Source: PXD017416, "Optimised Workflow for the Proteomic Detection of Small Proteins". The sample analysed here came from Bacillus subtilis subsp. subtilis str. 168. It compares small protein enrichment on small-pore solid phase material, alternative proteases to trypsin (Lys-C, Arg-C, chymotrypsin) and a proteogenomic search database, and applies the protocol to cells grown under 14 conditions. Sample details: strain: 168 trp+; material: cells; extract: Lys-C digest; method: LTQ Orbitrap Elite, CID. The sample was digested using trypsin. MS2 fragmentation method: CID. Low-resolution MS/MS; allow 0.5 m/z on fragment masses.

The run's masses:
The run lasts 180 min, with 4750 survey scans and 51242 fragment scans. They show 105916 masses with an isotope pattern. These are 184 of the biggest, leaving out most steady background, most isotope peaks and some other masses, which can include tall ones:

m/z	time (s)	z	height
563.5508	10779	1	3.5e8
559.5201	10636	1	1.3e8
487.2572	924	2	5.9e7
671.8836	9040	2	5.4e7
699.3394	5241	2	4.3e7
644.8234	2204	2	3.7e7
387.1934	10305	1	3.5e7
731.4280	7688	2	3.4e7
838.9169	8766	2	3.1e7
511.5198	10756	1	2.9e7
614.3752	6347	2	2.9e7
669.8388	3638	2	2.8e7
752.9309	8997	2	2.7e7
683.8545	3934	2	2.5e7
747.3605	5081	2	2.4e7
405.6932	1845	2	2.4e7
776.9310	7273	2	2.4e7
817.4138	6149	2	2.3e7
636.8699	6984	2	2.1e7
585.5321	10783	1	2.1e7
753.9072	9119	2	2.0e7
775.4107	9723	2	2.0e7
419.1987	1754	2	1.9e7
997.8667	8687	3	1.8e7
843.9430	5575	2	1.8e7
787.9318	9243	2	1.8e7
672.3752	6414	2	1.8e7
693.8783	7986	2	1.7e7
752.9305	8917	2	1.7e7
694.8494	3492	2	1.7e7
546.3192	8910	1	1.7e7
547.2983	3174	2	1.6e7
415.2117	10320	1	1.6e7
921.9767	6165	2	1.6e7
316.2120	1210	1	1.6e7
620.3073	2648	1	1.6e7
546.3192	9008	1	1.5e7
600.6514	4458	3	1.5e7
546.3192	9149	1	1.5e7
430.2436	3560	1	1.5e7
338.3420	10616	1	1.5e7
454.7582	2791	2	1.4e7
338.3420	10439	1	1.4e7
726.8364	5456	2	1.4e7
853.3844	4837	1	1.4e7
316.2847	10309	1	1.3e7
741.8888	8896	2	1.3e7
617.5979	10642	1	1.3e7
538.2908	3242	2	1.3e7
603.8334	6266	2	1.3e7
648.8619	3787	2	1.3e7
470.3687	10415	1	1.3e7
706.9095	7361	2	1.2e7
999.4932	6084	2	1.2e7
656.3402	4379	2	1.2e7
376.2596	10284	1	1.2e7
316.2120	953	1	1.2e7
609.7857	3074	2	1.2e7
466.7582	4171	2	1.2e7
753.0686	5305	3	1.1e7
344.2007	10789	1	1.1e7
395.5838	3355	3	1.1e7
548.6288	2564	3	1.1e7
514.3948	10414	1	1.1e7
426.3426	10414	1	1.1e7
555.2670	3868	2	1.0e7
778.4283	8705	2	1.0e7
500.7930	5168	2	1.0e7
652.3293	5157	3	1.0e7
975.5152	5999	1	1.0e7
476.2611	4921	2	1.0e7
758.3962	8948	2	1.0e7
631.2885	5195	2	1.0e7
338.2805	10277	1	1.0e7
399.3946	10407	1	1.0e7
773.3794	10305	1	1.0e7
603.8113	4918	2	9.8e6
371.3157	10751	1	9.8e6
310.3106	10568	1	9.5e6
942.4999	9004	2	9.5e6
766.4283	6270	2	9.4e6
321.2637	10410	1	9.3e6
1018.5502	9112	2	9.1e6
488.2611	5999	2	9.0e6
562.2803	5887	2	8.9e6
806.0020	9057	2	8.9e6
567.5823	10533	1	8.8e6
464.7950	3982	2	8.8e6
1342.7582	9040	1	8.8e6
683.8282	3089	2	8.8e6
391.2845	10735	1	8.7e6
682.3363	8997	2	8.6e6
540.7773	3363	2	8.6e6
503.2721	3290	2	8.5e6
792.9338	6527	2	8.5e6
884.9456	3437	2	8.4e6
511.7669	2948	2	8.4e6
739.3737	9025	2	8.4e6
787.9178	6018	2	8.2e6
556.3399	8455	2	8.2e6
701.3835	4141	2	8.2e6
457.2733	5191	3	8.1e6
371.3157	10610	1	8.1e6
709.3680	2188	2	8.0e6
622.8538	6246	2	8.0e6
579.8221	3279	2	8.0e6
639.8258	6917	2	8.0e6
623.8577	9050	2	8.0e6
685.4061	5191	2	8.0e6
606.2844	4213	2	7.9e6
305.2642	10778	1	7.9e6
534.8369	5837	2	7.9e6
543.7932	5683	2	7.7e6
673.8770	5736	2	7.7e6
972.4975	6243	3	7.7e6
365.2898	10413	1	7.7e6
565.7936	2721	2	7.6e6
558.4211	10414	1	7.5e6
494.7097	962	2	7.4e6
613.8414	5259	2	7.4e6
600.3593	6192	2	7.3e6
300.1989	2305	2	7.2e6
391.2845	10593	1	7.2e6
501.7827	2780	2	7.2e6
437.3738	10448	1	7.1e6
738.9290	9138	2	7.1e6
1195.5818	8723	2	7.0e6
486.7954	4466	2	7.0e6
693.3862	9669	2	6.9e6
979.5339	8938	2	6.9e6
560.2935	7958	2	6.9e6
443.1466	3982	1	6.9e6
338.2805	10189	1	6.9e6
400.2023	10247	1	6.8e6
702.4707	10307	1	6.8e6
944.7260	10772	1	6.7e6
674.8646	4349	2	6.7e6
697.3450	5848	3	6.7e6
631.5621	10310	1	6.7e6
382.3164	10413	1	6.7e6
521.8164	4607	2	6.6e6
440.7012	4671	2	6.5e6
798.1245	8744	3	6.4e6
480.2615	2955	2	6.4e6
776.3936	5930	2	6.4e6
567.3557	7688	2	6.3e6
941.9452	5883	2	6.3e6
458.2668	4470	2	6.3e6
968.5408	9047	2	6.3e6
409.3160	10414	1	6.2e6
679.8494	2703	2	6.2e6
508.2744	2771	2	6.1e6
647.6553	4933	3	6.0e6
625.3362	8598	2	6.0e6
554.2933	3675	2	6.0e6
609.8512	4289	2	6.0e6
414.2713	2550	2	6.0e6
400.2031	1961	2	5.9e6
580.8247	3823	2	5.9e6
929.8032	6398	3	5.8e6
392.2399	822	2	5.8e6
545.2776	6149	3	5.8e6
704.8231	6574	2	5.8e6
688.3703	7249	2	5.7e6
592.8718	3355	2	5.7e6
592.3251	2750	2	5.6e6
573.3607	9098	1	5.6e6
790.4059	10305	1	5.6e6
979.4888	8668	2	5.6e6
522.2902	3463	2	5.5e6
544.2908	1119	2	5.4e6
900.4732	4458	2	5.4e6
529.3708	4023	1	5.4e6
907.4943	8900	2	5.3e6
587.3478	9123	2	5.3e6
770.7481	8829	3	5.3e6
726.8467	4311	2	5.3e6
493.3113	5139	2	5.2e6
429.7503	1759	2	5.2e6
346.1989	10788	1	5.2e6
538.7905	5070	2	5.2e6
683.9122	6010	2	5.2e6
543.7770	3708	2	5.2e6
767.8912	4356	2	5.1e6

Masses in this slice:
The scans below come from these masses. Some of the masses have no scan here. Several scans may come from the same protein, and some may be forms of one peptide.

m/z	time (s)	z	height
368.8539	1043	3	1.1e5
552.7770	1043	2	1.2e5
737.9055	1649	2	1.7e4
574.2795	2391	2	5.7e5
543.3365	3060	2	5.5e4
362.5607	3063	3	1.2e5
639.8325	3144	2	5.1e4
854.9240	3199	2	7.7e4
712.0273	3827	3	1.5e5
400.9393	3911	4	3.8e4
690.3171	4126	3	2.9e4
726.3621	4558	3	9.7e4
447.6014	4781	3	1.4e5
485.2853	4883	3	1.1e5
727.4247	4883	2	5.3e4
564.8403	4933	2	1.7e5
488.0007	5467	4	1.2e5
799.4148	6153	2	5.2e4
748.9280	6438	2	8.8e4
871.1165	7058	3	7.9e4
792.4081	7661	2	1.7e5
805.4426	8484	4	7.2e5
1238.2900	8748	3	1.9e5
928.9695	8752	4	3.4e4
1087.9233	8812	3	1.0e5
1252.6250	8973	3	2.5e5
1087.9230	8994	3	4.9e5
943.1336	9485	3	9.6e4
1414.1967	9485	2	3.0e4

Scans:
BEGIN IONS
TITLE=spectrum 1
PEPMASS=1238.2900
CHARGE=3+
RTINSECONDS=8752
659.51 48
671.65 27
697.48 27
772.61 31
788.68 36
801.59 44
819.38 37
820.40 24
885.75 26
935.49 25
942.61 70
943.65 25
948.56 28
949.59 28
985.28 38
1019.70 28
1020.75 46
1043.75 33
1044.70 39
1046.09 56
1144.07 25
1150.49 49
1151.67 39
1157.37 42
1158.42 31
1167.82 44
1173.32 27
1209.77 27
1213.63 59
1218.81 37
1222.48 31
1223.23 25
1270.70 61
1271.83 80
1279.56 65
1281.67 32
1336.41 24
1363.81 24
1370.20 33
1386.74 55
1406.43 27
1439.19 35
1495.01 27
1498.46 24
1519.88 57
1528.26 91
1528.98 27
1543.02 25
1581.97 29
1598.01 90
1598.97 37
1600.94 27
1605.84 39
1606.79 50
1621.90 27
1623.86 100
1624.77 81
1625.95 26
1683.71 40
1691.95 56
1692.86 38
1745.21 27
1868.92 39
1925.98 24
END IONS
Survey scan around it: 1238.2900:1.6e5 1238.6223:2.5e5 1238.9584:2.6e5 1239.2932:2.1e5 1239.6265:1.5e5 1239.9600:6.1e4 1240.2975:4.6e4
Marked peaks:
mz,ion
1623.86,b14+
1598.01,y16+
1624.77,b14+ iso1
942.61,y9+
1279.56,b11+
1270.70,y12+
1691.95,b31++
1150.49,b10+
659.51,y6+
1151.67,b10+ iso1
985.28,b17++
819.38,b7+
1598.97,y16+ iso1
1043.75,y10+
1222.48,b22++
772.61,y7+
948.56,b8+
1019.70,b9+
1745.21,y17+
885.75,y8+
943.65,y9+ iso1
820.40,b7+ iso1
Peptide call: EYGSRIIEAMETNEPFTFGGNVLNTGLITNLPSK, very high, 99%
From: Alpha-galactosidase (melA, O34645)

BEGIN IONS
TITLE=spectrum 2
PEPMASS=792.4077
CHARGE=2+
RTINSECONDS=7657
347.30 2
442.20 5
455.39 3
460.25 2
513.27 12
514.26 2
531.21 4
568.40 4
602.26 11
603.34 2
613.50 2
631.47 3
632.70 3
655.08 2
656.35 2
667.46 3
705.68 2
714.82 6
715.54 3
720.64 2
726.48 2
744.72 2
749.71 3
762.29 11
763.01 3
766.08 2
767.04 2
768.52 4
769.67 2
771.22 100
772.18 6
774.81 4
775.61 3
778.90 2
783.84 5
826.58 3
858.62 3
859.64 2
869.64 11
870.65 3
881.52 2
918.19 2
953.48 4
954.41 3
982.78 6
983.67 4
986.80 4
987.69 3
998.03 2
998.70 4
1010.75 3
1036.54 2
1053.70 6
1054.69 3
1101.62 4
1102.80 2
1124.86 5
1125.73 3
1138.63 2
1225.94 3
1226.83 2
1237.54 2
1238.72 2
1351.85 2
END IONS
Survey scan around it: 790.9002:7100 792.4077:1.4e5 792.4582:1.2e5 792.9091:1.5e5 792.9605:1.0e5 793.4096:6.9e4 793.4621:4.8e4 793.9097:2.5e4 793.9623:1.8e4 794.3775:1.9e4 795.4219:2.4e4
Marked peaks:
mz,ion
1101.62,y11+
953.48,b8+
455.39,a3+
631.47,y6+
858.62,y8+
1102.80,y11+ iso1
347.30,y3+
1237.54,b11+
1138.63,b10+
613.50,y6-H2O+
Peptide call: (+43.01)-LYYDGANLNAVLSK, low, 40%; or something else, low, 60%
From: Probable glycine dehydrogenase (decarboxylating) subunit 2 (gcvPB, P54377), if the peptide is right

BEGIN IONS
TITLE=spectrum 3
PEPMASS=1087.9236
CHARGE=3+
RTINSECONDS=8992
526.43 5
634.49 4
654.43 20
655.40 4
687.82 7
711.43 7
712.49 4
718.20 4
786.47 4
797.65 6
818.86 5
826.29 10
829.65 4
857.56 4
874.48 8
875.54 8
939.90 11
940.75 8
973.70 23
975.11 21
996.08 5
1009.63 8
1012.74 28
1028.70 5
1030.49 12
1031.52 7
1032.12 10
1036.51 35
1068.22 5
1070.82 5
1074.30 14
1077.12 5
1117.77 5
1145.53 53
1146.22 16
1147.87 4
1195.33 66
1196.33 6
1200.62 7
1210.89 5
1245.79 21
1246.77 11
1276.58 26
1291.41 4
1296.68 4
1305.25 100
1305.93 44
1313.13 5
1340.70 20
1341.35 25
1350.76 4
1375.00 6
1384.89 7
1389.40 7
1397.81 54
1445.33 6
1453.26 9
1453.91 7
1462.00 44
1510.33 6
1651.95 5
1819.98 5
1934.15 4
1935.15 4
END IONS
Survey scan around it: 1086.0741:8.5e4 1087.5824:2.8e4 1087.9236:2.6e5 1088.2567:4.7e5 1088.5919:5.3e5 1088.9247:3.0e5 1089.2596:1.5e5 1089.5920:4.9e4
Marked peaks:
mz,ion
1145.53,y21++
1276.58,y23++
973.70,b9+
1245.79,y11+
1340.70,y25++
654.43,b6+
939.90,y17++
1246.77,y11+ iso1
826.29,y15++ or b16-H2O++
1453.26,b27++
874.48,b8+
711.43,b7+
1384.89,b13+
1200.62,b11+
1651.95,b16-NH3+
996.08,y18++
712.49,b7+ iso1
655.40,b6+ iso1
857.56,b8-NH3+
Peptide call: (+43.01)-LALQNAGYVINAIQVGGYKPSTVIDFEIPK, low, 40%; or something else, low, 60%
From: Alpha-galactosidase (melA, O34645), if the peptide is right

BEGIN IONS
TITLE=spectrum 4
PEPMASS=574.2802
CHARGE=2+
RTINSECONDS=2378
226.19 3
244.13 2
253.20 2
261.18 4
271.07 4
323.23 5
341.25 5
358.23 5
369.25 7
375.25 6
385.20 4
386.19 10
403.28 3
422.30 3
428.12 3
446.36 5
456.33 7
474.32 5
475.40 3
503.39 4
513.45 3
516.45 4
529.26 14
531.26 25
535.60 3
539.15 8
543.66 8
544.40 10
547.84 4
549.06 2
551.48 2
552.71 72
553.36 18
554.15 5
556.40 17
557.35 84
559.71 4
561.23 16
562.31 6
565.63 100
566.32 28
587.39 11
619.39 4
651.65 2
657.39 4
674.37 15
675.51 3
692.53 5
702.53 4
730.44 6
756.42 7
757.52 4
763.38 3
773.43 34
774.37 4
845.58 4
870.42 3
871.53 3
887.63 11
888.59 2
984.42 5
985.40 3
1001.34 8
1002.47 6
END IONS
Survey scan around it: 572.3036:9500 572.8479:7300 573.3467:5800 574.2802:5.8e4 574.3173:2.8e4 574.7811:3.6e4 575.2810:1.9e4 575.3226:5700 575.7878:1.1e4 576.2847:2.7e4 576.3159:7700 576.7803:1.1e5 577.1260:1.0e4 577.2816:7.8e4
Marked peaks:
mz,ion
565.63,parent-H2O++
773.43,b6+
561.23,b4+
674.37,b5+
587.39,y5+
887.63,b7+
756.42,b6-NH3+
456.33,y4-H2O+
375.25,y3+
562.31,b4+ iso1
446.36,b3+
474.32,y4+
984.42,b8-NH3+
358.23,y3-NH3+
657.39,b5-NH3+
774.37,b6+ iso1
261.18,y2+
757.52,b6-NH3+ iso1
675.51,b5+ iso1
870.42,b7-NH3+
985.40,b8-NH3+ iso1
888.59,b7+ iso1
244.13,y2-NH3+
Peptide call: (+43.01)-MRDDIVNNK, moderate, 75%; or something else, very low, 25%
From: Alpha-galactosidase (melA, O34645), if the peptide is right

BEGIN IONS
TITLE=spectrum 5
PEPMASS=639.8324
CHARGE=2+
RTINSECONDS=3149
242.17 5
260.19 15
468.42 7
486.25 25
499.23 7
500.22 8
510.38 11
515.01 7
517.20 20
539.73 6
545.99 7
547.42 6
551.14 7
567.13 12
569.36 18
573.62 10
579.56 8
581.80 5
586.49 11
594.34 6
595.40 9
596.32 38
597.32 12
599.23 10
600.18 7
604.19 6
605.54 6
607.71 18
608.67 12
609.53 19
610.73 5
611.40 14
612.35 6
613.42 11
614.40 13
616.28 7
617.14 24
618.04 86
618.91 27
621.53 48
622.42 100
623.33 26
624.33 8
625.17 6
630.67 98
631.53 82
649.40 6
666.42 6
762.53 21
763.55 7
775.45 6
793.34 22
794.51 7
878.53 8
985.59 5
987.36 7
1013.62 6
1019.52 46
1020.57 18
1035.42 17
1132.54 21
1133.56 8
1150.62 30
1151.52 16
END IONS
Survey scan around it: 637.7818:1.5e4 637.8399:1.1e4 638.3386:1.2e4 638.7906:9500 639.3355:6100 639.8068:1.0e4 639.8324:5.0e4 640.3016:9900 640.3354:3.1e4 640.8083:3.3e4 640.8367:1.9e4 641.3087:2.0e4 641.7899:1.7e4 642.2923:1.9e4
Marked peaks:
mz,ion
630.67,parent-H2O++
1019.52,b9+
1150.62,y10+
486.25,y4+
793.34,b7+
1132.54,b10+
762.53,y6+
517.20,b5+
1020.57,b9+ iso1
1035.42,y9+
1151.52,y10+ iso1
260.19,y2+
510.38,b9++
500.22,b5-NH3+
794.51,b7+ iso1
763.55,y6+ iso1
499.23,b5-H2O+
649.40,y5+
775.45,b7-H2O+
242.17,y2-H2O+
Peptide call: KDGTDLYPEIK, very high, 99%
From: Alpha-galactosidase (melA, O34645)

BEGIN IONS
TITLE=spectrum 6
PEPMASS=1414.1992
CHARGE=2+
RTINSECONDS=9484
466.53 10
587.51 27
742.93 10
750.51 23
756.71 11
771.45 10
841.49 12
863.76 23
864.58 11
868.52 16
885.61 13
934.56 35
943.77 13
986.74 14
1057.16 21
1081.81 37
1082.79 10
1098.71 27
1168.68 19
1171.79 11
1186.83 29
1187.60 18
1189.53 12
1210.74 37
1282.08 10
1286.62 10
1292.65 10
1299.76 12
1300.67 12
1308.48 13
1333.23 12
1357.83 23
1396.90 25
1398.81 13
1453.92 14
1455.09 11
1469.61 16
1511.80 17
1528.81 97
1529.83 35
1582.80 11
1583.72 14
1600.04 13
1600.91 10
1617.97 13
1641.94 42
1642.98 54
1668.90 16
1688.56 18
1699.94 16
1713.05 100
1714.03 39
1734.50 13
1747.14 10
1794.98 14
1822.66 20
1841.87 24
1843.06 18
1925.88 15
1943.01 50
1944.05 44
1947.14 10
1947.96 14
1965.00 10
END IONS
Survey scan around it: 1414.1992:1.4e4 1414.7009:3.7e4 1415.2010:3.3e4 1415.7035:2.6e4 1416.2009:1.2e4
Marked peaks:
mz,ion
1713.05,y15+
1528.81,y13+
1943.01,y17+
1944.05,y17+ iso1
1641.94,y14+
1714.03,y15+ iso1
1081.81,y9+
1210.74,y10+
934.56,y8+
1529.83,y13+ iso1
1186.83,b11+
587.51,y5+
1098.71,b10-NH3+
1396.90,b13-NH3+ or y12-H2O+
1841.87,y16+
750.51,y6+
863.76,y7+
1357.83,y11+
1168.68,b11-H2O+
1843.06,y16+ iso1
1511.80,y13-NH3+
868.52,b8-NH3+
1947.96,b18-NH3+
1453.92,b14-NH3+
986.74,b9+
885.61,b8+
1600.04,b15-H2O+
1617.97,b15+
1299.76,b12+
1300.67,b12+ iso1
1455.09,b14-NH3+ iso1
864.58,y7+ iso1
1965.00,b18+
1947.14,b18-H2O+
1747.14,b16+
1082.79,y9+ iso1
Peptide call: NVLGDC(+57.02)LLTEALNGFEFALYDIDPK, very high, 99%
From: Alpha-galactosidase (melA, O34645)

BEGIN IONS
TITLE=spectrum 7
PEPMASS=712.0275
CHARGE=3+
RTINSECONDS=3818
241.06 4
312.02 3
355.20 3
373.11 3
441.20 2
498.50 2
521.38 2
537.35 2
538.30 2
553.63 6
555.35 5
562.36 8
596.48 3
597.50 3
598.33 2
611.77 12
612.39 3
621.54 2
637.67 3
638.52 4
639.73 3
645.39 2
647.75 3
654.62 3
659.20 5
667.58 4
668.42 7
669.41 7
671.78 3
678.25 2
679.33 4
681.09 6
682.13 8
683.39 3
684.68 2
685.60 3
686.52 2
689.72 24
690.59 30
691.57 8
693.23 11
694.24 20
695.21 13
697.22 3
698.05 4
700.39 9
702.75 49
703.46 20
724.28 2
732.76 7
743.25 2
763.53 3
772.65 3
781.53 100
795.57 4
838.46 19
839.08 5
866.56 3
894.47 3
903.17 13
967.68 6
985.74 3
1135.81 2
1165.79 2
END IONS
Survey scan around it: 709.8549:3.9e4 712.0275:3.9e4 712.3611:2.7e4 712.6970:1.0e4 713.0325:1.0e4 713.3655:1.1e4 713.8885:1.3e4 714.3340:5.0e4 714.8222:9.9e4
Marked peaks:
mz,ion
781.53,y14++
903.17,y16++
611.77,y11++
562.36,y10++
668.42,y12++
967.68,y17++
795.57,y7+
866.56,y8+
498.50,y9++
441.20,b4-H2O+
Peptide call: EAEENPELVQEAPHTTIVK, very high, 99%
From: Probable glycine dehydrogenase (decarboxylating) subunit 2 (gcvPB, P54377)

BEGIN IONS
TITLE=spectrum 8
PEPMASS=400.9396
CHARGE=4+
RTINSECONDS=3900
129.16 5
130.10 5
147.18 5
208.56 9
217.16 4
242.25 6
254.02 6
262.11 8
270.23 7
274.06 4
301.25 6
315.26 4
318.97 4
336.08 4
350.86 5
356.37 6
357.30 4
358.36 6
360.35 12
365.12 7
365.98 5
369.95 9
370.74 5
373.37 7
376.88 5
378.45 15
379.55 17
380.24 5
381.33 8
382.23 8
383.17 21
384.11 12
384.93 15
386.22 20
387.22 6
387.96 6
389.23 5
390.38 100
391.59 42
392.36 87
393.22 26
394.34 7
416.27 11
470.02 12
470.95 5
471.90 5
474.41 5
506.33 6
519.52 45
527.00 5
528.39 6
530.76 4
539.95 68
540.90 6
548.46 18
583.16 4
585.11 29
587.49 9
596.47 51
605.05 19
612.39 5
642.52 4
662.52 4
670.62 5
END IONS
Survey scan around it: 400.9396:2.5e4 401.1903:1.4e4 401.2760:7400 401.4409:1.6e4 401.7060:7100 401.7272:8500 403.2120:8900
Marked peaks:
mz,ion
390.38,y9+++
519.52,y8++
585.11,y9++
605.05,b9++
548.46,b8++
470.02,y7++
262.11,y2+
506.33,y4+
147.18,y1+
Peptide call: (+43.01)-HHDMVRFELMDK, moderate, 80%; or something else, very low, 20%
From: Alpha-galactosidase (melA, O34645), if the peptide is right

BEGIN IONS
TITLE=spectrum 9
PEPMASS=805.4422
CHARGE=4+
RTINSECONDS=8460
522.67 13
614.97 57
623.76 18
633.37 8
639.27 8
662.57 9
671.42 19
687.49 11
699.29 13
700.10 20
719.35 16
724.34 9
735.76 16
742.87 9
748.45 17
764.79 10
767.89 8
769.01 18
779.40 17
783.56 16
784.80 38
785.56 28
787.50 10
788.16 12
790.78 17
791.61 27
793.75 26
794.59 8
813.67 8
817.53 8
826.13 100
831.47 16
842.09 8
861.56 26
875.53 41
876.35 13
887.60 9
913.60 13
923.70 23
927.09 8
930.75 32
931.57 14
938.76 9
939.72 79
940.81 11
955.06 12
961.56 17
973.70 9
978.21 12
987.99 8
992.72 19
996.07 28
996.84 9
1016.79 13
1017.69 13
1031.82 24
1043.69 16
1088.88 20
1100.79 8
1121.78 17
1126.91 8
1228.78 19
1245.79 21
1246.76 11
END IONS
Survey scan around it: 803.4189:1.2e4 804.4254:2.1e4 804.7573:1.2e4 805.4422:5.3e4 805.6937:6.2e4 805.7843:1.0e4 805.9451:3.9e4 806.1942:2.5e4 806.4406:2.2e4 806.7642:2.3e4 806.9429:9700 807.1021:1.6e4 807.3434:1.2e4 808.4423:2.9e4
Marked peaks:
mz,ion
826.13,y15++
939.72,y17++
614.97,b12++
875.53,y16++
784.80,b15++
930.75,y17-H2O++ or b9+
996.07,y18++
861.56,y7+
1031.82,y19++
923.70,b18++
1245.79,y11+
1088.88,y20++
1228.78,b12+
769.01,y13++
748.45,y6+
831.47,b8+
1043.69,b10+
913.60,b9-NH3+
1246.76,y11+ iso1
633.37,y5+
842.09,b17++
Peptide call: LALQNAGYVINAIQVGGYKPSTVIDFEIPK, very high, 99%
From: Alpha-galactosidase (melA, O34645)

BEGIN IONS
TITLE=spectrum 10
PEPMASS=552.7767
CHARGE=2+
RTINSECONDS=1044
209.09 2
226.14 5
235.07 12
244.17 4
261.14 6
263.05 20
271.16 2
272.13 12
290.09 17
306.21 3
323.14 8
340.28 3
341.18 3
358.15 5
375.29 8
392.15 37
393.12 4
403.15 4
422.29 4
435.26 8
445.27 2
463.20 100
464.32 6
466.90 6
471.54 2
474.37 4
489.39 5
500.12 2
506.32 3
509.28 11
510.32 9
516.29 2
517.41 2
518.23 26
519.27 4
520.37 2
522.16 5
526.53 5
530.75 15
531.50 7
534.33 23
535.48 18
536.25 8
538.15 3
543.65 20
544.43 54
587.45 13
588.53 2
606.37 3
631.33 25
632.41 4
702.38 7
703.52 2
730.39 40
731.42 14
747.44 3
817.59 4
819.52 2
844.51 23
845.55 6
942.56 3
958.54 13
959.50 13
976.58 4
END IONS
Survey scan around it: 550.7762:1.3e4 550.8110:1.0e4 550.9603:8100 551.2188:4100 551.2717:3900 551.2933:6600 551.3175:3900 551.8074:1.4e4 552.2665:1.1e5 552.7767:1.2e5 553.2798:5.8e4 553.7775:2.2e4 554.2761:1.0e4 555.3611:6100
Marked peaks:
mz,ion
730.39,b6+
518.23,b4+
631.33,b5+
844.51,b7+
731.42,b6+ iso1
587.45,y5+
958.54,b8+
375.29,y3+ or a3+
845.55,b7+ iso1
261.14,y2+
632.41,b5+ iso1
817.59,y7+
474.37,y4+
519.27,b4+ iso1
244.17,y2-NH3+
271.16,b2-NH3+
588.53,y5+ iso1
Peptide call: MRDDIVNNK, very high, 99%
From: Alpha-galactosidase (melA, O34645)

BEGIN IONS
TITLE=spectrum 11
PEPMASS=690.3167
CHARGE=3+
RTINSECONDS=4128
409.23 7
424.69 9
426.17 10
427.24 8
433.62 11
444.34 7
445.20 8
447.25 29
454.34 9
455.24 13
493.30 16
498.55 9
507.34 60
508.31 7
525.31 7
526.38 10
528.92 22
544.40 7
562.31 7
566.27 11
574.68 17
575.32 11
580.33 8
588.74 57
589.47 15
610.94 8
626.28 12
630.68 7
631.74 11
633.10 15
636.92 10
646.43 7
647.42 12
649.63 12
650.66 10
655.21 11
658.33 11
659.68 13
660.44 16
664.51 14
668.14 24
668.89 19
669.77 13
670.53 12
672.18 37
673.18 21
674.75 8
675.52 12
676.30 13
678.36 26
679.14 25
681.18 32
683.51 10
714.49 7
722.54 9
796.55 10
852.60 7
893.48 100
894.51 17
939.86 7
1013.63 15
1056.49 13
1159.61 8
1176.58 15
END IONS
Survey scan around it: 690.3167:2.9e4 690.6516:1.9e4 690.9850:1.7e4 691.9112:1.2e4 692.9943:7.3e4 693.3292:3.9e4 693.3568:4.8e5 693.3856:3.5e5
Marked peaks:
mz,ion
893.48,y8+
507.34,b9++
588.74,b10++
528.92,y9++
894.51,y8+ iso1
1013.63,b9+
1176.58,b10+
1056.49,y9+
626.28,y5+
796.55,y7+
683.51,y6+
722.54,b13++ or b6+
674.75,y12++
1159.61,b10-NH3+
630.68,y11++
Peptide call: (+43.01)-RNHGVDSGFYPLGSC(+57.02)TMK, moderate, 70%; or something else, very low, 30%
From: Probable glycine dehydrogenase (decarboxylating) subunit 2 (gcvPB, P54377), if the peptide is right

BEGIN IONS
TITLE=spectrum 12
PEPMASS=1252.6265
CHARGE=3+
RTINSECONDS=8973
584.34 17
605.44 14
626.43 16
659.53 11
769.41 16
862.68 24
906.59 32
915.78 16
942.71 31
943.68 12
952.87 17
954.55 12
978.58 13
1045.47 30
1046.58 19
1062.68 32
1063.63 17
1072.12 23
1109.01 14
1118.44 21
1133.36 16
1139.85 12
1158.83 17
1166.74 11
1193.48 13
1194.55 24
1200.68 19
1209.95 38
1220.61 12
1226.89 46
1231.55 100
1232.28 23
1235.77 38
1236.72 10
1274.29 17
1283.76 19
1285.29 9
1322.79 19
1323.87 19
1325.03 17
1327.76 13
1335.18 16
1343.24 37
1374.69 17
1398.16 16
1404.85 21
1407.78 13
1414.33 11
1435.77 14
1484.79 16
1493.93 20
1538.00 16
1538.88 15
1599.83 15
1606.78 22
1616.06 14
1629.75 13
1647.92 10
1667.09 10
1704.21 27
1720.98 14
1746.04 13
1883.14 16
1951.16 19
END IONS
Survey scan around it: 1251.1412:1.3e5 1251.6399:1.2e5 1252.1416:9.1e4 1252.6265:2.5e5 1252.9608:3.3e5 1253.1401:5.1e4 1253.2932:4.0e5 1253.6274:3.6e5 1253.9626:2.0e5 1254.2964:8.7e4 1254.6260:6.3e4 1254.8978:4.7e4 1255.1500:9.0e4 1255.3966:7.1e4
Marked peaks:
mz,ion
1062.68,b9+
942.71,y9+
1045.47,y20++
862.68,b7+
1322.79,b11+
1323.87,b11+ iso1
1063.63,b9+ iso1
1538.00,b13+
769.41,b13++
1599.83,b29++
1538.88,b13+ iso1
1407.78,b25++
943.68,y9+ iso1
1139.85,y11-H2O+
659.53,y6+
1647.92,b30-H2O++
Peptide call: (+43.01)-EYGSRIIEAMETNEPFTFGGNVLNTGLITNLPSK, very low, 35%; or something else, moderate, 65%
From: Alpha-galactosidase (melA, O34645), if the peptide is right

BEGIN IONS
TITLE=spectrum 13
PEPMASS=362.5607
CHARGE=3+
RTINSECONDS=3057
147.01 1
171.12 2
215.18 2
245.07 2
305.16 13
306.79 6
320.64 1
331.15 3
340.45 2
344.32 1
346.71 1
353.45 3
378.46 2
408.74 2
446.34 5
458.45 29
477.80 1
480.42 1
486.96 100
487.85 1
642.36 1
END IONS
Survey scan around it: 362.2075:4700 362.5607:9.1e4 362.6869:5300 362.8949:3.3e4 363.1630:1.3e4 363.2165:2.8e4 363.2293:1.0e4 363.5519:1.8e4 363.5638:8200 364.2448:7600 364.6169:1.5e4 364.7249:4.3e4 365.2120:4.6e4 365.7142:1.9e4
Marked peaks:
mz,ion
486.96,y9++
458.45,y8++
446.34,y4+
331.15,y3+
408.74,y7++
171.12,b2+
Peptide call: LGVRTLDIAK, very high, 99%
From: Probable glycine dehydrogenase (decarboxylating) subunit 2 (gcvPB, P54377)

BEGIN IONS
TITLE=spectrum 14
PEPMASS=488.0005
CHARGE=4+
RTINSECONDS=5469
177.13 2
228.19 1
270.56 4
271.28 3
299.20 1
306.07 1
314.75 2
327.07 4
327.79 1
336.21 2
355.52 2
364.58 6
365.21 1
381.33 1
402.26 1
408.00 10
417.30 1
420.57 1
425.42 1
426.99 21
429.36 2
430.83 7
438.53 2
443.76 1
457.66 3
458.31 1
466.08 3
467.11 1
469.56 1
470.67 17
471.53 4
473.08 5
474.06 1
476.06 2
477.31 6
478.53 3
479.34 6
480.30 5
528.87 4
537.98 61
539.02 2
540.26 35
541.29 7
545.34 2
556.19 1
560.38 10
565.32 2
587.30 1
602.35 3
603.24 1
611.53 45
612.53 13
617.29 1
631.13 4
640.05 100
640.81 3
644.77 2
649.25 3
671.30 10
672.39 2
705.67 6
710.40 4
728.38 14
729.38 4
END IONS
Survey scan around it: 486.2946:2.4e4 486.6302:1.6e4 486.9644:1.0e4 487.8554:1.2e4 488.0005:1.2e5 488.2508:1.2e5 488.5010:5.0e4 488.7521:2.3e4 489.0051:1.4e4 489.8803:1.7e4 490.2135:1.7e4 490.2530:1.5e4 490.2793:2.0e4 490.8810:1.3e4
Marked peaks:
mz,ion
640.05,y11++
537.98,y9++
611.53,y10++
540.26,b5+
426.99,y11+++
470.67,y12+++
728.38,b7+
408.00,y10+++
671.30,b6+
560.38,y15+++
541.29,b5+ iso1
705.67,y12++
710.40,b7-H2O+
729.38,b7+ iso1
271.28,b2+
336.21,b6++
672.39,b6+ iso1
Peptide call: (+43.01)-ARPGDMGFDVVHLNLHK, moderate, 70%; or something else, very low, 30%
From: Probable glycine dehydrogenase (decarboxylating) subunit 2 (gcvPB, P54377), if the peptide is right

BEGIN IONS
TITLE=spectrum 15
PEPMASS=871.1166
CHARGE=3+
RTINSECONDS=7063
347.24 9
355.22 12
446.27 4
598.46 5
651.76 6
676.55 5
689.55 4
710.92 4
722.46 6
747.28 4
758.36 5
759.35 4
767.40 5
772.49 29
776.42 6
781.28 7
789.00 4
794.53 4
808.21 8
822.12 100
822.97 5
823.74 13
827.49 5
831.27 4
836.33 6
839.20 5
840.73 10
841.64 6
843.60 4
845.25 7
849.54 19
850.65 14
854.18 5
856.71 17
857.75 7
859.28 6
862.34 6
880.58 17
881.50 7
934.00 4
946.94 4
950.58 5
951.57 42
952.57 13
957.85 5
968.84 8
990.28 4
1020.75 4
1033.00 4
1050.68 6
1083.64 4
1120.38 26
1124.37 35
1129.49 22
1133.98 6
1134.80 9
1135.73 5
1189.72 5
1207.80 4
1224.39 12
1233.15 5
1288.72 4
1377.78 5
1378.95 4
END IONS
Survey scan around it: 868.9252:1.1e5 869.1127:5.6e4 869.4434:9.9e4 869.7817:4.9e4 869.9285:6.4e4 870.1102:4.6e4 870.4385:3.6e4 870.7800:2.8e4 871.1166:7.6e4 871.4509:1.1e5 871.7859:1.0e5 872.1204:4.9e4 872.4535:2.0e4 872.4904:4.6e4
Marked peaks:
mz,ion
822.12,b17-H2O++
951.57,y9+
1124.37,b23-H2O++
772.49,b16-H2O++
1120.38,y23-H2O++
1129.49,y23++
880.58,y8+
952.57,y9+ iso1
823.74,y7+ or y25+++
1224.39,b25-H2O++
355.22,b3+
347.24,y3+
1134.80,b11+ or y11-NH3+
968.84,b20++
881.50,y8+ iso1
1050.68,y10+
676.55,y6+
1233.15,b25++
1020.75,b10+
446.27,y4+
1083.64,b22++
831.27,b17++
Peptide call: (+43.01)-VIVPDSAHGTNPASATVAGFETVTVK, high, 85%; or something else, very low, 15%
From: Probable glycine dehydrogenase (decarboxylating) subunit 2 (gcvPB, P54377)

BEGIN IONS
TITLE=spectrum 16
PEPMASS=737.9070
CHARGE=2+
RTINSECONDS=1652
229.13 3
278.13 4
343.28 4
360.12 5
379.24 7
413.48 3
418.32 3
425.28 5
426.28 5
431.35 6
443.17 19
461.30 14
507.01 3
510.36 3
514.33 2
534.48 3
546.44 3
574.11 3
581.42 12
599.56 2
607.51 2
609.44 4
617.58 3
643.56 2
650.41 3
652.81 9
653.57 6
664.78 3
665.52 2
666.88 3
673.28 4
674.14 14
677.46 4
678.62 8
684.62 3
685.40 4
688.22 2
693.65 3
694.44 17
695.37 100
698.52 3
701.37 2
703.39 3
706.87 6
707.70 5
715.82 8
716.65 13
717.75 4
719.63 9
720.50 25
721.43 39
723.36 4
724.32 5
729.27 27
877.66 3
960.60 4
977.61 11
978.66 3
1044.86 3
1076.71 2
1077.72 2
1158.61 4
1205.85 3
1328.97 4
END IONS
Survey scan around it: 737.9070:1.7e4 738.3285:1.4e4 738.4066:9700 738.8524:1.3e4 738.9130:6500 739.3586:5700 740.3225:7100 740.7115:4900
Marked peaks:
mz,ion
729.27,parent-H2O++
716.65,y6+
581.42,b6-H2O+
977.61,y8+
652.81,y11++
431.35,y3+
960.60,y8-NH3+
717.75,y6+ iso1
698.52,y6-H2O+
546.44,y4+
978.66,y8+ iso1
617.58,y5+
1076.71,y9+
Peptide call: AVVEVTC(+57.02)VADRKK, very high, 99%
From: Alpha-galactosidase (melA, O34645)

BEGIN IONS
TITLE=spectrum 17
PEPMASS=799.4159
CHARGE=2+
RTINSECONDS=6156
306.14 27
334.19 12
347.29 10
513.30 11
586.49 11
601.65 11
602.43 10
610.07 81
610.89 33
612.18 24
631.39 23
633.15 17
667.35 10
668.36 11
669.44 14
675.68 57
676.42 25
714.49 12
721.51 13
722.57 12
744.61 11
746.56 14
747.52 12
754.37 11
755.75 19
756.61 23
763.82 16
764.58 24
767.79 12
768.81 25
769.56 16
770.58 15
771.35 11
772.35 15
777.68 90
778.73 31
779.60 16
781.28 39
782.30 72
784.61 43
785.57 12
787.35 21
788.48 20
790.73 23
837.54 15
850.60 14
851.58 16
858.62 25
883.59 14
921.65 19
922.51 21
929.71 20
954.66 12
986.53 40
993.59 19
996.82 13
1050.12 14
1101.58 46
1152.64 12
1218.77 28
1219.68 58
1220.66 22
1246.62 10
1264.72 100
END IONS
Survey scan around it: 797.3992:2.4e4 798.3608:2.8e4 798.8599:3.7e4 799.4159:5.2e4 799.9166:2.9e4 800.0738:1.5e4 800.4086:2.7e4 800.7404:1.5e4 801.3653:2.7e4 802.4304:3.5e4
Marked peaks:
mz,ion
1264.72,y12+
1101.58,y11+
986.53,y10+
306.14,a2+
858.62,y8+
612.18,b4+
631.39,y6+
669.44,b5+
334.19,b2+
1152.64,b10+
714.49,y13++
744.61,y7+
1246.62,y12-H2O+
347.29,y3+
Peptide call: (+57.02)-LYYDGANLNAVLSK, low, 60%; or something else, low, 40%
From: Probable glycine dehydrogenase (decarboxylating) subunit 2 (gcvPB, P54377), if the peptide is right

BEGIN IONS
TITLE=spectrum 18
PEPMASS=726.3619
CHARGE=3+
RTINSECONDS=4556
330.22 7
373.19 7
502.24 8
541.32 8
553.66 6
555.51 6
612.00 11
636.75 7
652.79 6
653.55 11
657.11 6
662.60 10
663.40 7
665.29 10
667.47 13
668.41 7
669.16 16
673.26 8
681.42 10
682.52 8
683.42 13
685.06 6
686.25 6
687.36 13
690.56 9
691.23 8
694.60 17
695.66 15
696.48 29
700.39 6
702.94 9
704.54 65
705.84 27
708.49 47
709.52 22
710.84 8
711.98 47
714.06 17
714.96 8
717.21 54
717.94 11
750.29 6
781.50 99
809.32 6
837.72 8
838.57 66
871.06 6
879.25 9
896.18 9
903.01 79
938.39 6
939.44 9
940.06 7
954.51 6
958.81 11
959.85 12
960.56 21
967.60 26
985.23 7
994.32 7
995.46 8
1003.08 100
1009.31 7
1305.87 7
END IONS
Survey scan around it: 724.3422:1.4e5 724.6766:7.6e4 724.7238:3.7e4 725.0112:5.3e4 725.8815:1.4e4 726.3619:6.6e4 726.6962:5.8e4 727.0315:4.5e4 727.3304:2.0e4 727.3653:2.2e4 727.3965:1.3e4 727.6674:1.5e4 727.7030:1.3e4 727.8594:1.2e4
Against scan 7, the neutral mass is about 43.00 Da heavier. Recurring here: that scan's y11++, y14++, y16++ and y17++.
Marked peaks:
mz,ion
1003.08,y18++
781.50,y14++
903.01,y16++
838.57,y15++
967.60,y17++
612.00,y11++
681.42,y6-NH3+
502.24,b4+
995.46,y9+
373.19,b3+
938.39,b8-NH3+
Peptide call: (+43.01)-EAEENPELVQEAPHTTIVK, moderate, 80%; or something else, very low, 20%
From: Probable glycine dehydrogenase (decarboxylating) subunit 2 (gcvPB, P54377), if the peptide is right

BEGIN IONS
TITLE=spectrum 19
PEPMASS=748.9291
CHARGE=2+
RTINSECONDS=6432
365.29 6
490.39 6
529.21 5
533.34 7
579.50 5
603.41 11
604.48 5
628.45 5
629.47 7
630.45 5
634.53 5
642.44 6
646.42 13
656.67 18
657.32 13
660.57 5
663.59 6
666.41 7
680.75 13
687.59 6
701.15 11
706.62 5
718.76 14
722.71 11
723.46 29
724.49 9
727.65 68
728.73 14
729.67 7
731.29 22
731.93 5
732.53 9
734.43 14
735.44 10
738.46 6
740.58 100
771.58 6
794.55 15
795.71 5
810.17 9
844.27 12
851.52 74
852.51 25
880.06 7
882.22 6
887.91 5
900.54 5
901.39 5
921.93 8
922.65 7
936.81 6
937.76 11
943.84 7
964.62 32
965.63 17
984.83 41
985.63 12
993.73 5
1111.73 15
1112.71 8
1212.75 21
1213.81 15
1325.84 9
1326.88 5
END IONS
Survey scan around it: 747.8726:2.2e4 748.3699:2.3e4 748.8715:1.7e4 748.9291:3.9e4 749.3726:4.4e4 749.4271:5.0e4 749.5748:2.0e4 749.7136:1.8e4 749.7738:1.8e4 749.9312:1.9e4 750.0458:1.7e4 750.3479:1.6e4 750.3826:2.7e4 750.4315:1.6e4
Marked peaks:
mz,ion
851.52,y9+
964.62,y10+
723.46,y7+
852.51,y9+ iso1
1212.75,y12+
965.63,y10+ iso1
1111.73,y11+
794.55,y8+
1213.81,y12+ iso1
646.42,b5+
1325.84,y13+
724.49,y7+ iso1
1112.71,y11+ iso1
533.34,b4+
629.47,b5-NH3+
666.41,y6+
663.59,y13++
365.29,y3+
628.45,b5-H2O+
795.71,y8+ iso1
1326.88,y13+ iso1
900.54,b9-H2O+
579.50,y5+
Peptide call: (+43.01)-KITFIGAGSTIFAK, moderate, 80%; or K(+43.01)ITFIGAGSTIFAK, very low, 10%
The fragments leave the site open.
From: Alpha-galactosidase (melA, O34645)

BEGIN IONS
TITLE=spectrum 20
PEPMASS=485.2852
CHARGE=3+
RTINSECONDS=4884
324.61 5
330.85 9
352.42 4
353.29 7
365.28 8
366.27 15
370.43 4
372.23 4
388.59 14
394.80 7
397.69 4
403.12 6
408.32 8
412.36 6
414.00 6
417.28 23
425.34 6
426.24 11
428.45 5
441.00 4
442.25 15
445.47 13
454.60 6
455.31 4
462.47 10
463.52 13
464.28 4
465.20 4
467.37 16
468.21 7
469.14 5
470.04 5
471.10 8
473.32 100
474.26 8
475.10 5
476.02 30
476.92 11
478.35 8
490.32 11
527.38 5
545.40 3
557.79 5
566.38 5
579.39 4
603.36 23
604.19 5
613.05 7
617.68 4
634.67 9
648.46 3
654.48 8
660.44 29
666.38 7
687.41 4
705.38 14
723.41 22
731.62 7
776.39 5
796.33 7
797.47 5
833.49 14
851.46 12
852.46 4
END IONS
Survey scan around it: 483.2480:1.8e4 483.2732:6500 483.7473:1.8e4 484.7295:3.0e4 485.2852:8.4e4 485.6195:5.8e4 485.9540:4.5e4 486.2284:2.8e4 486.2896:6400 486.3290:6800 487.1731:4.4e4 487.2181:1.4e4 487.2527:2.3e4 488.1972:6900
Marked peaks:
mz,ion
473.32,b4-NH3+
660.44,b6+
417.28,y9-H2O++
603.36,b5+
723.41,y7+
366.27,b7++
705.38,y7-H2O+
833.49,y9-H2O+
851.46,y9+
490.32,b4+
426.24,y9++
330.85,b6++
478.35,y4+
474.26,b4-NH3+ iso1
365.28,y3+
394.80,b8++
666.38,y6+
604.19,b5+ iso1
852.46,y9+ iso1
579.39,y5+
Peptide call: KITFIGAGSTIFAK, very high, 99%
From: Alpha-galactosidase (melA, O34645)

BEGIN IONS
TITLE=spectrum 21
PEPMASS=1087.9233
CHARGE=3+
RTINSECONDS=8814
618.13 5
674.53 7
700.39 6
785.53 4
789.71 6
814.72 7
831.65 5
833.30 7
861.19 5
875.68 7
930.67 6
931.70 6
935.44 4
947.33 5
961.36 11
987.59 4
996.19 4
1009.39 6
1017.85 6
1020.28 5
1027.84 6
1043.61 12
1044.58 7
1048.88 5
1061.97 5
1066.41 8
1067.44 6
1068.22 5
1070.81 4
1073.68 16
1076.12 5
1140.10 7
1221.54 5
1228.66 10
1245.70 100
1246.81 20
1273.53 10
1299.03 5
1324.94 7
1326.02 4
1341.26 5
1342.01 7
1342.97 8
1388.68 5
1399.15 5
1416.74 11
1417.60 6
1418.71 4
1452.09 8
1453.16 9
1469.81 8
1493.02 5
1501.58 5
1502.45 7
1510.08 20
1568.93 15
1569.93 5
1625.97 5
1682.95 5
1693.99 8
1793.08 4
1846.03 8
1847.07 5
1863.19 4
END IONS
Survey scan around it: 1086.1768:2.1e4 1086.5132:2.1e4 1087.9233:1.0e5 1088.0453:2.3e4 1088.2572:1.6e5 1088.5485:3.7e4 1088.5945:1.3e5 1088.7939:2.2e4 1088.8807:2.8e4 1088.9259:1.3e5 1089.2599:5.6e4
Relative to scan 9, the neutral mass is about 43.01 Da heavier. The peaks in common include scan 9's b10+, b12+ and y11+. Shifted by that mass, divided by the ion's charge: scan 9's y17++ to 961.36.
Marked peaks:
mz,ion
1245.70,y11+
1246.81,y11+ iso1
1510.08,b28++
1568.93,b15+
1043.61,b10+
1416.74,y12+
961.36,y17++
1228.66,b12+
1453.16,b27++
1846.03,b18+
1469.81,b14+
1693.99,y15+
930.67,b9+
1417.60,y12+ iso1
1388.68,b26++
1847.07,b18+ iso1
1625.97,b16+
1682.95,b17+
1569.93,b15+ iso1
1793.08,y16+
Peptide call: LALQNAGYVINAIQVGGYK(+43.01)PSTVIDFEIPK, high, 90%
From: Alpha-galactosidase (melA, O34645)

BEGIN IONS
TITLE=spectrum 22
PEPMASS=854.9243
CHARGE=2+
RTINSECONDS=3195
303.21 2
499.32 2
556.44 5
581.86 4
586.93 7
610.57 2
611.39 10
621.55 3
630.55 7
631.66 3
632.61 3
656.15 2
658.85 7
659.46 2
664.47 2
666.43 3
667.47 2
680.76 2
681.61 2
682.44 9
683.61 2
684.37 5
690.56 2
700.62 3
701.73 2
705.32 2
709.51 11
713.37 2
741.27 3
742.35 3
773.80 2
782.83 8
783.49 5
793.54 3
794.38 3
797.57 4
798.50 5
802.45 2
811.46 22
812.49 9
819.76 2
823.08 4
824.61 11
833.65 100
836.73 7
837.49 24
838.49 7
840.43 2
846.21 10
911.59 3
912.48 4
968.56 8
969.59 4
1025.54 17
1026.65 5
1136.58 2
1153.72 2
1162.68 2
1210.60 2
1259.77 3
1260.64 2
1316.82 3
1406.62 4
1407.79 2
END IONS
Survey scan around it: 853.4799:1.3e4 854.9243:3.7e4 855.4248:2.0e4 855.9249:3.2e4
Marked peaks:
mz,ion
837.49,y10-NH3+ or b9-H2O+
1025.54,y13+
709.51,y17++
846.21,parent-H2O++
682.44,y8-H2O+
968.56,y12+
658.85,y16++
630.55,y15++
1026.65,y13+ iso1
684.37,b6+
556.44,y6+
798.50,b8+
1406.62,b16+
912.48,b10+
581.86,y14++
969.59,y12+ iso1
797.57,y9+
1259.77,y15+
1316.82,y16+
911.59,y11+
666.43,b6-H2O+
741.27,b7+
1407.79,b16+ iso1
713.37,a7+
683.61,y8-H2O+ iso1
1162.68,y14+
1210.60,b14+
499.32,y5+
303.21,y3+
1260.64,y15+ iso1
Peptide call: (+43.01)-TFTGPHGGGGPGSGPVGVK, high, 85%; or something else, very low, 15%
From: Probable glycine dehydrogenase (decarboxylating) subunit 2 (gcvPB, P54377)

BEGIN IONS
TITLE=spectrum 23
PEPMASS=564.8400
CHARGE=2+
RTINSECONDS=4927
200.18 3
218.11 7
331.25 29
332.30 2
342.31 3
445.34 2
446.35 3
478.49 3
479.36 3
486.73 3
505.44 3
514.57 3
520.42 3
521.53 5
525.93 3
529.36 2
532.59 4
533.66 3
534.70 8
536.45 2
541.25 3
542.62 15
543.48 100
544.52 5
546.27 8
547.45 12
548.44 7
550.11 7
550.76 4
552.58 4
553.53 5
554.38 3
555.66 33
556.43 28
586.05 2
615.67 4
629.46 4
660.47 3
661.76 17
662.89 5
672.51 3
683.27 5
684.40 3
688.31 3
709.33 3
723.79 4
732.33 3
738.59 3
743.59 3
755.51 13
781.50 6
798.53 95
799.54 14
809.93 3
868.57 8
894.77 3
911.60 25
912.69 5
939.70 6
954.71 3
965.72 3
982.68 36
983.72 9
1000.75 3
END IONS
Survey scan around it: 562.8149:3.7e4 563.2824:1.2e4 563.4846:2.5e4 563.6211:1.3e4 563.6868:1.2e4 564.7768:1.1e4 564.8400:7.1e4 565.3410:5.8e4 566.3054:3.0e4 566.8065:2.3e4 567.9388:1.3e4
Marked peaks:
mz,ion
798.53,b7+
982.68,b9+
555.66,parent-H2O++
331.25,y3+
911.60,b8+
799.54,b7+ iso1
983.72,b9+ iso1
218.11,y2+
781.50,b7-NH3+
912.69,b8+ iso1
446.35,y4+
660.47,y6+
965.72,b9-NH3+
200.18,y2-H2O+
Peptide call: (+43.01)-LGVRTLDIAK, high, 90%
From: Probable glycine dehydrogenase (decarboxylating) subunit 2 (gcvPB, P54377)

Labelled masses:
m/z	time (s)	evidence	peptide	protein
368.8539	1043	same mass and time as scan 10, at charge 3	MRDDIVNNK	melA
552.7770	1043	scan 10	MRDDIVNNK	melA
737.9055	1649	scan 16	AVVEVTC(+57.02)VADRKK	melA
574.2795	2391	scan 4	(+43.01)-MRDDIVNNK (uncertain)	melA, if the peptide is right
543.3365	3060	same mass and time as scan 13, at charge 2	LGVRTLDIAK	gcvPB
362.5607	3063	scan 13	LGVRTLDIAK	gcvPB
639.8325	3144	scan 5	KDGTDLYPEIK	melA
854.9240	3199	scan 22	(+43.01)-TFTGPHGGGGPGSGPVGVK	gcvPB
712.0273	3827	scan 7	EAEENPELVQEAPHTTIVK	gcvPB
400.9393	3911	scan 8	(+43.01)-HHDMVRFELMDK (uncertain)	melA, if the peptide is right
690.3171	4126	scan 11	(+43.01)-RNHGVDSGFYPLGSC(+57.02)TMK (uncertain)	gcvPB, if the peptide is right
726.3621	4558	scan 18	(+43.01)-EAEENPELVQEAPHTTIVK (uncertain)	gcvPB, if the peptide is right
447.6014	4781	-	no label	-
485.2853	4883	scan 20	KITFIGAGSTIFAK	melA
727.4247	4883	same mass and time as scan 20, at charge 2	KITFIGAGSTIFAK	melA
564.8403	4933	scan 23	(+43.01)-LGVRTLDIAK	gcvPB
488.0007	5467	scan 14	(+43.01)-ARPGDMGFDVVHLNLHK (uncertain)	gcvPB, if the peptide is right
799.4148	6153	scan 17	(+57.02)-LYYDGANLNAVLSK (uncertain)	gcvPB, if the peptide is right
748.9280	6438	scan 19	(+43.01)-KITFIGAGSTIFAK (site uncertain)	melA
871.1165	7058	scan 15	(+43.01)-VIVPDSAHGTNPASATVAGFETVTVK	gcvPB
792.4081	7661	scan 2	(+43.01)-LYYDGANLNAVLSK (only a guess)	gcvPB, if the peptide is right
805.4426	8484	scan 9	LALQNAGYVINAIQVGGYKPSTVIDFEIPK	melA
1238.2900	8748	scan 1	EYGSRIIEAMETNEPFTFGGNVLNTGLITNLPSK	melA
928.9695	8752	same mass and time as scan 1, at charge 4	EYGSRIIEAMETNEPFTFGGNVLNTGLITNLPSK	melA
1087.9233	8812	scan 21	LALQNAGYVINAIQVGGYK(+43.01)PSTVIDFEIPK	melA
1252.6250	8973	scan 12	(+43.01)-EYGSRIIEAMETNEPFTFGGNVLNTGLITNLPSK (only a guess)	melA, if the peptide is right
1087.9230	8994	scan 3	(+43.01)-LALQNAGYVINAIQVGGYKPSTVIDFEIPK (only a guess)	melA, if the peptide is right
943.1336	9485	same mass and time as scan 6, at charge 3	NVLGDC(+57.02)LLTEALNGFEFALYDIDPK	melA
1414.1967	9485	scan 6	NVLGDC(+57.02)LLTEALNGFEFALYDIDPK	melA

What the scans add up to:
- Scans 1, 5, 6, 9, 10, 16, 19, 20 and 21: 7 peptides of Alpha-galactosidase (melA, O34645). These scans cover residues 3-41, 71-100, 208-218, 292-300 and 309-355 of its 432 residues. Scans 3, 4, 8 and 12 may belong here too.
- Scans 7, 13, 15, 22 and 23: 4 peptides of Probable glycine dehydrogenase (decarboxylating) subunit 2 (gcvPB, P54377). These scans cover residues 166-191, 274-292, 393-402 and 450-468 of its 488 residues. Scans 2, 11, 14, 17 and 18 may belong here too.